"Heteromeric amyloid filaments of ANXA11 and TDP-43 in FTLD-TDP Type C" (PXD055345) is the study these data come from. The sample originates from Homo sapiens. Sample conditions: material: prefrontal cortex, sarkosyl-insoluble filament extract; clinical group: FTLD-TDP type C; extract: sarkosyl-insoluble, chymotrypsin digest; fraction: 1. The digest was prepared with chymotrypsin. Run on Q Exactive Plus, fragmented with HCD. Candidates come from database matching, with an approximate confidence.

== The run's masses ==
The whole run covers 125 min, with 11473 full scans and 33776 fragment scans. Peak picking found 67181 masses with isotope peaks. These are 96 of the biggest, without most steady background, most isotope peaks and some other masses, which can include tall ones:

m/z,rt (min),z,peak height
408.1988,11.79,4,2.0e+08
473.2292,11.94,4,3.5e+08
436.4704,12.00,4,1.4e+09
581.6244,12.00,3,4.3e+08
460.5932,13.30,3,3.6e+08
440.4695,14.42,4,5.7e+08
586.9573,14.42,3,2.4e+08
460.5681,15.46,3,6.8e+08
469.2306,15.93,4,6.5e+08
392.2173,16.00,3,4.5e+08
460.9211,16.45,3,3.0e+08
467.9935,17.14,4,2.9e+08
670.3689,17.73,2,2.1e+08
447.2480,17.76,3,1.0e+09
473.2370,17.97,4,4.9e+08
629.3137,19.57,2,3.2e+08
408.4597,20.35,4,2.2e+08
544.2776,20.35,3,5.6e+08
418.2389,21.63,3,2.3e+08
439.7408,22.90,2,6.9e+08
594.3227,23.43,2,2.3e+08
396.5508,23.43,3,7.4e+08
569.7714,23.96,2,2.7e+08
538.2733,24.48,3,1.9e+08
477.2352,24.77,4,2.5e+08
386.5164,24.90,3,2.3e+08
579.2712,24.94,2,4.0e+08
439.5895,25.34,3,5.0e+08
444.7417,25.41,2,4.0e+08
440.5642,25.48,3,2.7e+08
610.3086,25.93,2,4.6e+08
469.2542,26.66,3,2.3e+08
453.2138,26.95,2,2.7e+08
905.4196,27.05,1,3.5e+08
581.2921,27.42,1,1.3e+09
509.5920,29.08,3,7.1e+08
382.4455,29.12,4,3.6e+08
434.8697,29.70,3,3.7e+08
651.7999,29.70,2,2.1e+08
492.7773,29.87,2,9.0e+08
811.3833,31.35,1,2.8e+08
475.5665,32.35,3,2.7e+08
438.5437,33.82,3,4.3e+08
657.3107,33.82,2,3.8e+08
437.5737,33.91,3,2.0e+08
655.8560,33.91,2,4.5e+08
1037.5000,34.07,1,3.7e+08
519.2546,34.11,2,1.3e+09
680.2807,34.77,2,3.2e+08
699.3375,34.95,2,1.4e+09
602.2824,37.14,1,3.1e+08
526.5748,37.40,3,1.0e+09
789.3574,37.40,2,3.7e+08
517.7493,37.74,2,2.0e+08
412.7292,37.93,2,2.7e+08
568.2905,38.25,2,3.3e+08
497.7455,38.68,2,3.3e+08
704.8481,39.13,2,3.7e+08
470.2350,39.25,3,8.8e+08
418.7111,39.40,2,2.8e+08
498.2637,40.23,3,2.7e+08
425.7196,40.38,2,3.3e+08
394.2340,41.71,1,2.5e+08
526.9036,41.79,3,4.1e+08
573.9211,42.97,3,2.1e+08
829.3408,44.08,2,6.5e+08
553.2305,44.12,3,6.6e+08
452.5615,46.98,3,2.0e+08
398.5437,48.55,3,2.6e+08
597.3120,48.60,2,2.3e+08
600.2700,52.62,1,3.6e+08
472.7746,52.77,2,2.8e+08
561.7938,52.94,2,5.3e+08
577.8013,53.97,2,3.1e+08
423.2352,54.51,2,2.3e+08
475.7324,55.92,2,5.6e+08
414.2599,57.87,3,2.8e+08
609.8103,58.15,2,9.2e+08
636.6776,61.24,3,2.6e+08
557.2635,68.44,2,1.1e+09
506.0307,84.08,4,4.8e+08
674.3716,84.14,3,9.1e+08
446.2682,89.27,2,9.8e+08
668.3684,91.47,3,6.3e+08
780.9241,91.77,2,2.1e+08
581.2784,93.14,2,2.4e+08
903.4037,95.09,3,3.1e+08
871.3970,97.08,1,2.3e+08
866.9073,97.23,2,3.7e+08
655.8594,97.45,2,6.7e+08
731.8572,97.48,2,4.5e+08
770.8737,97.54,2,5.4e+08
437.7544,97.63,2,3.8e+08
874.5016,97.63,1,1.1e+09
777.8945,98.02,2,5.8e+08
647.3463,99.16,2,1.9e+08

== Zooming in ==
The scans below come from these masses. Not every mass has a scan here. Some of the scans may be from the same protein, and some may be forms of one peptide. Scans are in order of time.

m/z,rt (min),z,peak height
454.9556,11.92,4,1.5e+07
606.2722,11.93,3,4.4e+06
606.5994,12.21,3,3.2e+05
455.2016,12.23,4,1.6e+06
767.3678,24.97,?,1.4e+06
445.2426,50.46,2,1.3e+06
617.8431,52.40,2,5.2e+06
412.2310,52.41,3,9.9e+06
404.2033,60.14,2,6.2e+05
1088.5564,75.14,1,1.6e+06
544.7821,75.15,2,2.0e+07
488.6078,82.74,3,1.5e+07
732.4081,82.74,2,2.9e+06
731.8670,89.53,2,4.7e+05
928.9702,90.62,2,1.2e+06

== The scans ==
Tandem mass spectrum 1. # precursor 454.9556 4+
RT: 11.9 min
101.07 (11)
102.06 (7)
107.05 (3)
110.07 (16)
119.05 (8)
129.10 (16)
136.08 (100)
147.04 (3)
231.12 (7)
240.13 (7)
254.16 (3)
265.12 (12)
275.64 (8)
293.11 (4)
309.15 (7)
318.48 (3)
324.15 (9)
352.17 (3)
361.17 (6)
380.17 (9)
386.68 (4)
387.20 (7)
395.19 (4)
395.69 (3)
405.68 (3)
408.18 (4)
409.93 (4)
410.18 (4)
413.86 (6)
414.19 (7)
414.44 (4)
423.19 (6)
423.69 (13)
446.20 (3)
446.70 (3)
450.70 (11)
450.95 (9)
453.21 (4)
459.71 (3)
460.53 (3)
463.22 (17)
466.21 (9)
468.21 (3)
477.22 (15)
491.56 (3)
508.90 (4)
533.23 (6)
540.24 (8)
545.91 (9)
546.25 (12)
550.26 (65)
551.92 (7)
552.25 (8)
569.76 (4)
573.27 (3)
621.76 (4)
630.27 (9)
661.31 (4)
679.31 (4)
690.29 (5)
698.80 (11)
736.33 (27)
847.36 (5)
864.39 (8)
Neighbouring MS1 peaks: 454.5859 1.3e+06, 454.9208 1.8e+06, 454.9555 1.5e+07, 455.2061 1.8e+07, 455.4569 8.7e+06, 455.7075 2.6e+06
Rank 1: YEKHGNSHQGEPRDY
Conf.: 99%
Not ruled out: none found
Labelled peaks: 101.07 -> immonium Q; 102.06 -> immonium E; 110.07 -> immonium H; 136.08 -> immonium Y; 254.16 -> PR internal; 265.12 -> a2; 275.64 -> y4^2+; 293.11 -> b2; 318.48 -> b8^3+; 361.17 -> b9^3+; 380.17 -> b10^3+; 414.19 -> y14^4+; 414.44 -> y14^4+ isotope; 423.19 -> b11^3+; 423.69 -> y7-18^2+; 450.70 -> p-17^4+; 450.95 -> p-17^4+ isotope; 453.21 -> y3; 466.21 -> y12^3+; 468.21 -> b8-18^2+; 477.22 -> b8^2+; 508.90 -> y13^3+; 533.23 -> y4-17; 545.91 -> b14^3+; 546.25 -> b14^3+ isotope; 550.26 -> y4; 551.92 -> y14^3+; 552.25 -> y14^3+ isotope; 569.76 -> b10^2+; 621.76 -> y11-17^2+; 630.27 -> y11^2+; 679.31 -> y5; 690.29 -> y12-17^2+; 698.80 -> y12^2+; 736.33 -> y6; 847.36 -> y7-17; 864.39 -> y7

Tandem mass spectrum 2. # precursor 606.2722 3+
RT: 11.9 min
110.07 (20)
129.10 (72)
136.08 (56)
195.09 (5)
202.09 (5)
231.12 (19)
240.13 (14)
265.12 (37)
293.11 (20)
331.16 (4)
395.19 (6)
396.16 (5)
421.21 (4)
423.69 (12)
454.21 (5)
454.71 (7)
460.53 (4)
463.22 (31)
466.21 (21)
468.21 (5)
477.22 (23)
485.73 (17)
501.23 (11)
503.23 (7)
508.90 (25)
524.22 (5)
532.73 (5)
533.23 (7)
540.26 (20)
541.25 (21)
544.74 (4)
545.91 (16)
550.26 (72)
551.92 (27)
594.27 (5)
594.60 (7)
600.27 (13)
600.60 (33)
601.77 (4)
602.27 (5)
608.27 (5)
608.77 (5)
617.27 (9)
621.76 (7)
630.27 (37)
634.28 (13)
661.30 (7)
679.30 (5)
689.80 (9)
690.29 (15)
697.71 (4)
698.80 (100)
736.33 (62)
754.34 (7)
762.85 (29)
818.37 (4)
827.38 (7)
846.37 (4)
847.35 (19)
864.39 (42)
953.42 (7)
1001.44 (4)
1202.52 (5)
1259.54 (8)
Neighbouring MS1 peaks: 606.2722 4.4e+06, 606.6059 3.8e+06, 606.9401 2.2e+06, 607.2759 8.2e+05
The same neutral mass as scan 1, in a different charge state and at about the same time. Shared peaks include that scan's y5, y6, y7, y11^2+, y12^2+, y12^3+, y13^3+ and y14^3+.
Rank 1: YEKHGNSHQGEPRDY
Conf.: 99%
Not ruled out: none found
Labelled peaks: 110.07 -> immonium H; 136.08 -> immonium Y; 195.09 -> HG internal; 265.12 -> a2; 293.11 -> b2; 421.21 -> b3; 423.69 -> y7-18^2+; 466.21 -> y12^3+; 468.21 -> b8-18^2+; 477.22 -> b8^2+; 501.23 -> y8^2+; 508.90 -> y13^3+; 532.73 -> b9-17^2+; 533.23 -> y4-17; 540.26 -> b4-18; 541.25 -> b9^2+; 544.74 -> y9^2+; 550.26 -> y4; 551.92 -> y14^3+; 600.27 -> p-18^3+; 600.60 -> p-17^3+; 601.77 -> y10^2+; 602.27 -> y10^2+ isotope; 621.76 -> y11-17^2+; 630.27 -> y11^2+; 634.28 -> b11^2+; 679.30 -> y5; 689.80 -> y12-18^2+; 690.29 -> y12-17^2+; 698.80 -> y12^2+; 736.33 -> y6; 754.34 -> y13-17^2+; 762.85 -> y13^2+; 818.37 -> b14^2+; 827.38 -> y14^2+; 846.37 -> y7-18; 847.35 -> y7-17; 864.39 -> y7; 953.42 -> b8; 1001.44 -> y8; 1202.52 -> y10; 1259.54 -> y11

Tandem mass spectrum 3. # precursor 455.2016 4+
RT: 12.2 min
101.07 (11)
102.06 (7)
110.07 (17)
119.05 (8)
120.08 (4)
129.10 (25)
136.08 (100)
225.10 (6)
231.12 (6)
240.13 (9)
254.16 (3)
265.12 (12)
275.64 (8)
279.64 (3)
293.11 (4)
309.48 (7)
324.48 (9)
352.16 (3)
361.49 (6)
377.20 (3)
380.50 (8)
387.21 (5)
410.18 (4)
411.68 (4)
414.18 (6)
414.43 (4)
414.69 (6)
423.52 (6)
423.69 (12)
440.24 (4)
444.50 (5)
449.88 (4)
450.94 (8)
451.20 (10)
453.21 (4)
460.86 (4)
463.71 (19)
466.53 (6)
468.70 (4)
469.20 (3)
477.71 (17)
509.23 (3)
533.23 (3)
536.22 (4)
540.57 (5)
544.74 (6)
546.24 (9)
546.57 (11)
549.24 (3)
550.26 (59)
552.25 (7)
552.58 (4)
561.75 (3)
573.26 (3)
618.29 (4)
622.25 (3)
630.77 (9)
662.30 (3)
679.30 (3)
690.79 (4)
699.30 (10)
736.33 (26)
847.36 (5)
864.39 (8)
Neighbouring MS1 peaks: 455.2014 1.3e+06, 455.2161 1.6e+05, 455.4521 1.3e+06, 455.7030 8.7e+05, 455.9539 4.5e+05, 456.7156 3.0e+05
Compared with scan 2, the neutral mass is about 0.98 Da heavier. The peaks in common include that scan's b2, y4, y5, y6, y7 and y9^2+. Moved by the same mass, divided by the ion's charge: that scan's b8^2+ to 477.71, y11^2+ to 630.77, y12^2+ to 699.30, y12^3+ to 466.53, y13^3+ to 509.23.
Rank 1: YEKHGN(deam)SHQGEPRDY
Conf.: 95%
Not ruled out: none found
Labelled peaks: 101.07 -> immonium Q; 102.06 -> immonium E; 110.07 -> immonium H; 136.08 -> immonium Y; 225.10 -> SH internal; 254.16 -> PR internal; 265.12 -> a2; 275.64 -> y4^2+; 279.64 -> b4^2+; 293.11 -> b2; 361.49 -> b9^3+; 380.50 -> b10^3+; 410.18 -> SHQG internal; 414.43 -> y14^4+; 414.69 -> y14^4+ isotope; 423.52 -> b11^3+; 423.69 -> y7-18^2+; 450.94 -> p-17^4+; 451.20 -> p-17^4+ isotope; 453.21 -> y3; 466.53 -> y12^3+; 468.70 -> b8-18^2+; 469.20 -> b8-17^2+; 477.71 -> b8^2+; 509.23 -> y13^3+; 533.23 -> y4-17; 536.22 -> y9-17^2+; 544.74 -> y9^2+; 546.24 -> b14^3+; 546.57 -> b14^3+ isotope; 550.26 -> y4; 552.25 -> y14^3+; 622.25 -> y11-17^2+; 630.77 -> y11^2+; 679.30 -> y5; 690.79 -> y12-17^2+; 699.30 -> y12^2+; 736.33 -> y6; 847.36 -> y7-17; 864.39 -> y7

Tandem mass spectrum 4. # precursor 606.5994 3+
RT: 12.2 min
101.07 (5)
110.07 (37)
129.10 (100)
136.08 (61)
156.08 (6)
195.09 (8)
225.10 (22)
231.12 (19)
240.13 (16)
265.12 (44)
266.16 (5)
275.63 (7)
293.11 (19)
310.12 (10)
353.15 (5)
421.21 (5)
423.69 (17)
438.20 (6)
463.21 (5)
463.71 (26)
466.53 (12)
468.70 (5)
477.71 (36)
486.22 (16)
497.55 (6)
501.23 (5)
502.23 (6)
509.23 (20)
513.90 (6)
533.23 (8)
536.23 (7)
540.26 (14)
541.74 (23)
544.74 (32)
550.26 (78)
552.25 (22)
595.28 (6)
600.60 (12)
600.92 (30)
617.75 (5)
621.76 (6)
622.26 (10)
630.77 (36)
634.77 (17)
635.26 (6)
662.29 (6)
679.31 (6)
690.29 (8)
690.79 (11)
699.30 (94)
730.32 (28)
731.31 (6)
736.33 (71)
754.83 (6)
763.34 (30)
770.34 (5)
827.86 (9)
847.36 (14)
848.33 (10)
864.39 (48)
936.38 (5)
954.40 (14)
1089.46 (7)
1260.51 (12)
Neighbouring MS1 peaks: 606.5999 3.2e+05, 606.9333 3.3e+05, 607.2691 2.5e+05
The same neutral mass as scan 3, at another charge and at about the same time. The peaks in common include that scan's y6, y7, y9^2+, y11^2+, y12^2+, y12^3+, y13^3+ and y14^3+.
Rank 1: YEKHGN(deam)SHQGEPRDY
Conf.: 98%
Not ruled out: none found
Labelled peaks: 101.07 -> immonium Q; 110.07 -> immonium H; 136.08 -> immonium Y; 195.09 -> HG internal; 225.10 -> SH internal; 265.12 -> a2; 266.16 -> KH internal; 275.63 -> y4^2+; 293.11 -> b2; 310.12 -> HGN(deam) internal; 353.15 -> SHQ internal; 421.21 -> b3; 423.69 -> y7-18^2+; 466.53 -> y12^3+; 468.70 -> b8-18^2+; 477.71 -> b8^2+; 501.23 -> y8^2+; 509.23 -> y13^3+; 536.23 -> y9-17^2+; 540.26 -> b4-18; 541.74 -> b9^2+; 544.74 -> y9^2+; 550.26 -> y4; 552.25 -> y14^3+; 600.60 -> p-18^3+; 600.92 -> p-17^3+; 621.76 -> y11-18^2+; 622.26 -> y11-17^2+; 630.77 -> y11^2+; 634.77 -> b11^2+; 662.29 -> y5-17; 679.31 -> y5; 690.29 -> y12-18^2+; 690.79 -> y12-17^2+; 699.30 -> y12^2+; 730.32 -> b6; 736.33 -> y6; 754.83 -> y13-17^2+; 763.34 -> y13^2+; 827.86 -> y14^2+; 847.36 -> y7-17; 864.39 -> y7; 954.40 -> b8; 1260.51 -> y11

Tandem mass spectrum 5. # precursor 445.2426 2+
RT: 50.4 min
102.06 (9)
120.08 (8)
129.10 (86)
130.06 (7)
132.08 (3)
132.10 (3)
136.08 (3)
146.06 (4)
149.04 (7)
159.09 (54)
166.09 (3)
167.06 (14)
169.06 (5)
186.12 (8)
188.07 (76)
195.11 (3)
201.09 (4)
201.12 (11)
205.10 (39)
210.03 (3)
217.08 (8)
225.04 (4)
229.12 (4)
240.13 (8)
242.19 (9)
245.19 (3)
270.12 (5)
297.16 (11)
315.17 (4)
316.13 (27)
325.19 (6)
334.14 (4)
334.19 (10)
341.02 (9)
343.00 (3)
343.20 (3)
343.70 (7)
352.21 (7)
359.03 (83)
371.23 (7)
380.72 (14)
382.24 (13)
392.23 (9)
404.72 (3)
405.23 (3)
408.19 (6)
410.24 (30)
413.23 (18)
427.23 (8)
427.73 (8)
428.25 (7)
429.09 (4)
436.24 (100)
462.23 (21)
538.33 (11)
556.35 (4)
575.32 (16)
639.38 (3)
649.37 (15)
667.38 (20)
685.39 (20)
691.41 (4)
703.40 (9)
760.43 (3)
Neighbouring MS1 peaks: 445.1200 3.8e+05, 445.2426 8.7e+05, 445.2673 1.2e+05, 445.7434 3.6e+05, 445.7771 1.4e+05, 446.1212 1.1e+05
Rank 1: EGKIKEW
Conf.: 99%
Not ruled out: none found
Labelled peaks: 102.06 -> a1; 159.09 -> immonium W; 169.06 -> b2-18; 186.12 -> GK internal; 205.10 -> y1; 242.19 -> KI internal; 297.16 -> b3-18; 315.17 -> b3; 316.13 -> y2-18; 334.14 -> y2; 334.19 -> b6-18^2+; 343.20 -> b6^2+; 343.70 -> y5-17^2+; 352.21 -> y5^2+; 371.23 -> IKE internal; 380.72 -> y6^2+; 410.24 -> b4-18; 428.25 -> b4; 436.24 -> p-18^2+; 462.23 -> y3; 538.33 -> b5-18; 556.35 -> b5; 575.32 -> y4; 667.38 -> b6-18; 685.39 -> b6; 760.43 -> y6

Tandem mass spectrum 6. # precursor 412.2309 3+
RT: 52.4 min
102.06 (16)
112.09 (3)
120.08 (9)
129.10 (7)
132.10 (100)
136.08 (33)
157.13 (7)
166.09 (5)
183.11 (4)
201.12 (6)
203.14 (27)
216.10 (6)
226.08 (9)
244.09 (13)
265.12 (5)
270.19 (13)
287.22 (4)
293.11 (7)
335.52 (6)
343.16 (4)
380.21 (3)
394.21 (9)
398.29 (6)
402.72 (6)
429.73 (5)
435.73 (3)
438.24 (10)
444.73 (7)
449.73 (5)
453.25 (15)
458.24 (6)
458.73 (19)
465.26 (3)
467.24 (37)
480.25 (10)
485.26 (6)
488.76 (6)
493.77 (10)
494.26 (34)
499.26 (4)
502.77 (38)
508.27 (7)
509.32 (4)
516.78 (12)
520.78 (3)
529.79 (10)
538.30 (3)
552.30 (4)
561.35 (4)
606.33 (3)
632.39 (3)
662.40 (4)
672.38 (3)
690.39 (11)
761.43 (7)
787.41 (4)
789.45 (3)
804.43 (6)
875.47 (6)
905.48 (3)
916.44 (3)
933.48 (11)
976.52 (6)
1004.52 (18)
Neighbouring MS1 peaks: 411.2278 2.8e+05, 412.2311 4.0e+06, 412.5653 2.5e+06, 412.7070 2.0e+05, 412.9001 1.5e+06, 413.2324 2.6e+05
Rank 1: RLKYENEVAL
Conf.: 99%
Not ruled out: none found
Labelled peaks: 102.06 -> immonium E; 112.09 -> immonium R-17; 132.10 -> y1; 136.08 -> immonium Y; 203.14 -> y2; 216.10 -> EN-28 internal; 226.08 -> EN-18 internal; 244.09 -> EN internal; 265.12 -> YE-28 internal; 270.19 -> b2; 293.11 -> YE internal; 343.16 -> NEV internal; 394.21 -> b6-17^2+; 398.29 -> b3; 402.72 -> b6^2+; 458.24 -> b7-18^2+; 458.73 -> b7-17^2+; 467.24 -> b7^2+; 508.27 -> b8-17^2+; 516.78 -> b8^2+; 552.30 -> b9^2+; 561.35 -> b4; 662.40 -> a5; 672.38 -> b5-18; 690.39 -> b5; 787.41 -> b6-17; 804.43 -> b6; 905.48 -> a7; 933.48 -> b7

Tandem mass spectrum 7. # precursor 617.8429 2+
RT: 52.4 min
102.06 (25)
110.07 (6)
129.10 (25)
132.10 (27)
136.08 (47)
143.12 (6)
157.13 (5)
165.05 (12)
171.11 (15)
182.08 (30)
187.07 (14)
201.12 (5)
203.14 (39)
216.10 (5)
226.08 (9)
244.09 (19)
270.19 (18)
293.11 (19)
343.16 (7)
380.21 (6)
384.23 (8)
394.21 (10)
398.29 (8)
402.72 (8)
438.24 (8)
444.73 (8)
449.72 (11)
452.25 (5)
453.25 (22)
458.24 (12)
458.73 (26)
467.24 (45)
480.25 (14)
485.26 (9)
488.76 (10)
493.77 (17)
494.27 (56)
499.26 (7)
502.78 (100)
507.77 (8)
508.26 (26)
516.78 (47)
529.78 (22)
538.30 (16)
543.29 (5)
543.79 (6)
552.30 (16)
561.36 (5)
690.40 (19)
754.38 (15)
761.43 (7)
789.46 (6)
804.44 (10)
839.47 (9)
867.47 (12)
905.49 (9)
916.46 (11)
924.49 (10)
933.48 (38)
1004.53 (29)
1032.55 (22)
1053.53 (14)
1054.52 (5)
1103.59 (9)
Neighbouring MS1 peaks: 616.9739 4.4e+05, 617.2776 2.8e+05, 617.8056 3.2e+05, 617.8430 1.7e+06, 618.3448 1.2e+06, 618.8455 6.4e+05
The same neutral mass as scan 6, at another charge and at about the same time. Shared peaks include that scan's b6, b6^2+, b7, b7^2+, b8^2+, b9^2+, y1 and y2.
Rank 1: RLKYENEVAL
Conf.: 99%
Not ruled out: none found
Labelled peaks: 102.06 -> immonium E; 132.10 -> y1; 136.08 -> immonium Y; 143.12 -> VA-28 internal; 171.11 -> VA internal; 203.14 -> y2; 216.10 -> EN-28 internal; 226.08 -> EN-18 internal; 244.09 -> EN internal; 270.19 -> b2; 293.11 -> YE internal; 343.16 -> NEV internal; 394.21 -> b6-17^2+; 398.29 -> b3; 402.72 -> b6^2+; 458.24 -> b7-18^2+; 458.73 -> b7-17^2+; 467.24 -> b7^2+; 507.77 -> b8-18^2+; 508.26 -> b8-17^2+; 516.78 -> b8^2+; 543.29 -> b9-18^2+; 543.79 -> b9-17^2+; 552.30 -> b9^2+; 690.40 -> b5; 804.44 -> b6; 905.49 -> a7; 916.46 -> b7-17; 933.48 -> b7; 1032.55 -> b8; 1103.59 -> b9

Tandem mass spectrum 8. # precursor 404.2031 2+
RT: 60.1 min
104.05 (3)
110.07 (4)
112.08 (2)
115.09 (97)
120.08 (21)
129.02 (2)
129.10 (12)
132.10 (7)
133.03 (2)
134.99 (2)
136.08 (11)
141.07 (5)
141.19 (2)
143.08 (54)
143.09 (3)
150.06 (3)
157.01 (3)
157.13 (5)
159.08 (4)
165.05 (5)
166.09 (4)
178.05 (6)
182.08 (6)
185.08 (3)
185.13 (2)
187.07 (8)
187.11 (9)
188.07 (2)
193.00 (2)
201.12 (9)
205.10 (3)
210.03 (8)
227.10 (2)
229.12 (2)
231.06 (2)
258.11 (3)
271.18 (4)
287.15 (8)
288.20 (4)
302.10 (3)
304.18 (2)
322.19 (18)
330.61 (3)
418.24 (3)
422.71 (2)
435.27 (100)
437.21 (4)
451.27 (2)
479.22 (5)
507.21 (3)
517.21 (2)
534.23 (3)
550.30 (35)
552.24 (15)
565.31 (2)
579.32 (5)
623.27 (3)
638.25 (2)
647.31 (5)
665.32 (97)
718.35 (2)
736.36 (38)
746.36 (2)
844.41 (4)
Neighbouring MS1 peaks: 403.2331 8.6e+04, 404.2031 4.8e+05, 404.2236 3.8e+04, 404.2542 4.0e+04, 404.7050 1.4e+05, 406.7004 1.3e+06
Rank 1: AADDFRL
Conf.: 98%
Not ruled out: none found
Labelled peaks: 115.09 -> a2; 120.08 -> immonium F; 132.10 -> y1; 143.08 -> b2; 159.08 -> AD-28 internal; 187.07 -> AD internal; 231.06 -> DD internal; 258.11 -> b3; 271.18 -> y2-17; 288.20 -> y2; 302.10 -> ADD internal; 304.18 -> FR internal; 418.24 -> y3-17; 435.27 -> y3; 534.23 -> DDFR internal; 550.30 -> y4; 647.31 -> y5-18; 665.32 -> y5; 718.35 -> y6-18; 736.36 -> y6

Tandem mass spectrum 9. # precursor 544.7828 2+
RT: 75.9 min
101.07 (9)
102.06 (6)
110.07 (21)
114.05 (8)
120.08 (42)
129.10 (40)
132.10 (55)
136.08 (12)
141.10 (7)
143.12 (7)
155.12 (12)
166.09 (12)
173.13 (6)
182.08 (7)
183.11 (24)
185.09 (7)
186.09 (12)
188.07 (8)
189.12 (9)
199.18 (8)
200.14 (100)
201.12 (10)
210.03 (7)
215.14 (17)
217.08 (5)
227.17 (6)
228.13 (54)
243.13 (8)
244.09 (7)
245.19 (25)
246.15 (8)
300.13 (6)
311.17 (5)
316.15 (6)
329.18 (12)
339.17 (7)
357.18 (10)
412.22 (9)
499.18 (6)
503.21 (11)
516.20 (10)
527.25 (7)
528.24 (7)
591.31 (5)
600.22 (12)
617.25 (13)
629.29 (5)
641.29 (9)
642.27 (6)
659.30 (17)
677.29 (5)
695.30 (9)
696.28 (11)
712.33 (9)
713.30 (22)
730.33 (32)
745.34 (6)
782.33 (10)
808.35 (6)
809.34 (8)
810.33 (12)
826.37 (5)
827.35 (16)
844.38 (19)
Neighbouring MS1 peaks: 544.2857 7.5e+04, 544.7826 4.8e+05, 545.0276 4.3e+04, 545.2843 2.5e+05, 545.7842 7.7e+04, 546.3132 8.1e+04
Rank 1: NLTTDNANIL
Conf.: 95%
Not ruled out: none found
Labelled peaks: 132.10 -> y1; 186.09 -> NA internal; 200.14 -> a2; 215.14 -> LT internal; 217.08 -> TD internal; 227.17 -> y2-18; 228.13 -> b2; 245.19 -> y2; 300.13 -> NAN internal; 311.17 -> b3-18; 329.18 -> b3; 412.22 -> b4-18; 527.25 -> b5-18; 528.24 -> b5-17; 641.29 -> b6-18; 642.27 -> b6-17; 659.30 -> b6; 712.33 -> b7-18; 713.30 -> b7-17; 730.33 -> b7; 826.37 -> b8-18; 827.35 -> b8-17; 844.38 -> b8

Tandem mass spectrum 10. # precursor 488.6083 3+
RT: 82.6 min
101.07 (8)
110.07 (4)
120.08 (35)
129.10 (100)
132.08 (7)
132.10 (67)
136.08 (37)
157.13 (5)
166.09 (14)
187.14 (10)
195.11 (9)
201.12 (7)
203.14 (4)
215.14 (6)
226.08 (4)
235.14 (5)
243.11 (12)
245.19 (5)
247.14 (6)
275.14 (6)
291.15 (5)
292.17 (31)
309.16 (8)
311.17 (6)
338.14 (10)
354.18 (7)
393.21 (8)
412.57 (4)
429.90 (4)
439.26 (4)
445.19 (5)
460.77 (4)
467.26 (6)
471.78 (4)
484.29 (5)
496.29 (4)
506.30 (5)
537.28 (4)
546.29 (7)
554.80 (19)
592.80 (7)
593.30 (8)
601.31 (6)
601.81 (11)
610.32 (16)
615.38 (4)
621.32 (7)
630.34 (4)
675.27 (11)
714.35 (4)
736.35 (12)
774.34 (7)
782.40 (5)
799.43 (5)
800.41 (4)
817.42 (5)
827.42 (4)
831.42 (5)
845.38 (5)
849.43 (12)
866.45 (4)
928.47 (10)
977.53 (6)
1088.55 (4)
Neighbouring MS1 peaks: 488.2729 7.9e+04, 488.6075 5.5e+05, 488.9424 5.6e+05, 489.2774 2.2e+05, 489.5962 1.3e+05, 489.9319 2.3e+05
Rank 1: YKTIDDLKNQIL
Conf.: 98%
Not ruled out: none found
Labelled peaks: 101.07 -> immonium Q; 132.10 -> y1; 136.08 -> immonium Y; 245.19 -> y2; 275.14 -> b2-17; 292.17 -> b2; 311.17 -> b5^2+; 393.21 -> b3; 445.19 -> TIDD internal; 484.29 -> LKNQ internal; 506.30 -> b4; 537.28 -> b9-18^2+; 546.29 -> b9^2+; 601.31 -> b10-18^2+; 601.81 -> b10-17^2+; 610.32 -> b10^2+; 615.38 -> y5; 621.32 -> b5; 736.35 -> b6; 831.42 -> b7-18; 849.43 -> b7; 977.53 -> b8

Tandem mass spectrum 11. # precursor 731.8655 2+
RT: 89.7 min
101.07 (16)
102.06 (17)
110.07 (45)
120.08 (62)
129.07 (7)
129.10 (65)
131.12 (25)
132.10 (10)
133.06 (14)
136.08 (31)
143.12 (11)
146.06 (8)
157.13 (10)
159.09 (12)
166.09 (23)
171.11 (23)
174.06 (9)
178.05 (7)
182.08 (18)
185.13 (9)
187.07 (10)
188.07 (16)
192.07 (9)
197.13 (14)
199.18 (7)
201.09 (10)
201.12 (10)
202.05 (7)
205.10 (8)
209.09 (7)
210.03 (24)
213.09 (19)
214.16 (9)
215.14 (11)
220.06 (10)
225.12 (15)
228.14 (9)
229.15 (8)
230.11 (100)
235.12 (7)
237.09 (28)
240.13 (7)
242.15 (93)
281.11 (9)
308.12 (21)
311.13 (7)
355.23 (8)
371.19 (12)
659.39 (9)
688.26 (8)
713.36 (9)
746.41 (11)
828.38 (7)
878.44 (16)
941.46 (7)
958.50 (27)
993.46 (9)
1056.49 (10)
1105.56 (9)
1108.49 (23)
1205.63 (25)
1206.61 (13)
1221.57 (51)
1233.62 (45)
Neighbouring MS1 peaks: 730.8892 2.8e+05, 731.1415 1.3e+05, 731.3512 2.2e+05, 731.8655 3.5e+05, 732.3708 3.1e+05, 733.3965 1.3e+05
Rank 1: LQIDN(deam)ARLAADDF
Conf.: 90%
Not ruled out: none found
Labelled peaks: 101.07 -> immonium Q; 120.08 -> immonium F; 166.09 -> y1; 214.16 -> a2; 225.12 -> b2-17; 242.15 -> b2; 281.11 -> y2; 355.23 -> b3; 371.19 -> LAAD internal; 878.44 -> y8; 993.46 -> y9; 1108.49 -> y10; 1221.57 -> y11

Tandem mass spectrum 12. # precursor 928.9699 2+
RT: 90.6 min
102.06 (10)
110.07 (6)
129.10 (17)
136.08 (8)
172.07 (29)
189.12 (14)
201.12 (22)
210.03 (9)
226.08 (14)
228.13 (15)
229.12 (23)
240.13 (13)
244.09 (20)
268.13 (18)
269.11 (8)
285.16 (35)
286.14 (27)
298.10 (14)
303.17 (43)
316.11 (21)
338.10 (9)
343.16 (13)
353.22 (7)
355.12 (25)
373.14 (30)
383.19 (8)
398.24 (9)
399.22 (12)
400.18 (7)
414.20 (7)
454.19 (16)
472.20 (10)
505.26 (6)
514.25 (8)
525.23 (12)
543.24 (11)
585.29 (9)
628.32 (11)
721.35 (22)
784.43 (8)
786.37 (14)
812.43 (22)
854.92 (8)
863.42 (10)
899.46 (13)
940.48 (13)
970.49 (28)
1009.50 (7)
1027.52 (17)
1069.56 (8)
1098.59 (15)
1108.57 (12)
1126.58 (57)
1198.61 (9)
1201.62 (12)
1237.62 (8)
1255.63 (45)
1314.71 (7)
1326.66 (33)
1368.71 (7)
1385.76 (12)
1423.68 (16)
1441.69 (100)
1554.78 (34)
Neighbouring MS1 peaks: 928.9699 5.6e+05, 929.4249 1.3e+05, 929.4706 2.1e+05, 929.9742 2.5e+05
Rank 1: ENEVALRQSVEADINGL
Conf.: 99%
Not ruled out: none found
Labelled peaks: 102.06 -> a1; 172.07 -> NG internal; 189.12 -> y2; 201.12 -> EV-28 internal; 226.08 -> b2-18; 228.13 -> IN internal; 229.12 -> EV internal; 244.09 -> b2; 285.16 -> y3-18; 286.14 -> y3-17; 298.10 -> EAD-18 internal; 303.17 -> y3; 316.11 -> EAD internal; 343.16 -> NEV internal; 355.12 -> b3-18; 373.14 -> b3; 398.24 -> y4-18; 399.22 -> y4-17; 400.18 -> DING internal; 414.20 -> NEVA internal; 454.19 -> b4-18; 472.20 -> b4; 505.26 -> b9-18^2+; 525.23 -> b5-18; 543.24 -> b5; 585.29 -> y6-17; 628.32 -> b11^2+; 721.35 -> b13^2+; 784.43 -> a7; 812.43 -> b7; 863.42 -> b16^2+; 940.48 -> b8; 1009.50 -> b9-18; 1027.52 -> b9; 1098.59 -> a10; 1108.57 -> b10-18; 1126.58 -> b10; 1201.62 -> y11; 1237.62 -> b11-18; 1255.63 -> b11; 1314.71 -> y12; 1326.66 -> b12; 1368.71 -> y13-17; 1423.68 -> b13-18; 1441.69 -> b13; 1554.78 -> b14

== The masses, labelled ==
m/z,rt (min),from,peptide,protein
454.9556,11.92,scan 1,YEKHGNSHQGEPRDY,"KRT10 (or a close relative), a contaminant"
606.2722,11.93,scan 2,YEKHGNSHQGEPRDY,"KRT10 (or a close relative), a contaminant"
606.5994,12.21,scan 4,YEKHGN(deam)SHQGEPRDY,"KRT10 (or a close relative), a contaminant"
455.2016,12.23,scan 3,YEKHGN(deam)SHQGEPRDY,"KRT10 (or a close relative), a contaminant"
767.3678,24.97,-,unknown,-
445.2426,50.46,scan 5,EGKIKEW,"KRT10 (or a close relative), a contaminant"
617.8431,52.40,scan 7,RLKYENEVAL,"KRT10 (or a close relative), a contaminant"
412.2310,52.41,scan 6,RLKYENEVAL,"KRT10 (or a close relative), a contaminant"
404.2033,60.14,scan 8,AADDFRL,"KRT10 (or a close relative), a contaminant"
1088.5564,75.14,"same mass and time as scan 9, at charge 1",NLTTDNANIL,"KRT10 (or a close relative), a contaminant"
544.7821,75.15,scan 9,NLTTDNANIL,"KRT10 (or a close relative), a contaminant"
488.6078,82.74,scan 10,YKTIDDLKNQIL,"KRT10 (or a close relative), a contaminant"
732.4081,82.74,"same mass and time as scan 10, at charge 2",YKTIDDLKNQIL,"KRT10 (or a close relative), a contaminant"
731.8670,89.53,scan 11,LQIDN(deam)ARLAADDF,"KRT10 (or a close relative), a contaminant"
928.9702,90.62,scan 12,ENEVALRQSVEADINGL,"KRT10 (or a close relative), a contaminant"

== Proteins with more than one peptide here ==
- Scans 1, 2, 3, 4, 5, 6, 7, 8, 9, 10, 11 and 12: 8 peptides of Keratin, type I cytoskeletal 10 (KRT10, P13645), a common contaminant. These scans cover residues 175-196 and 200-255 of its 584 residues. 2 of the peptides could also come from a close relative.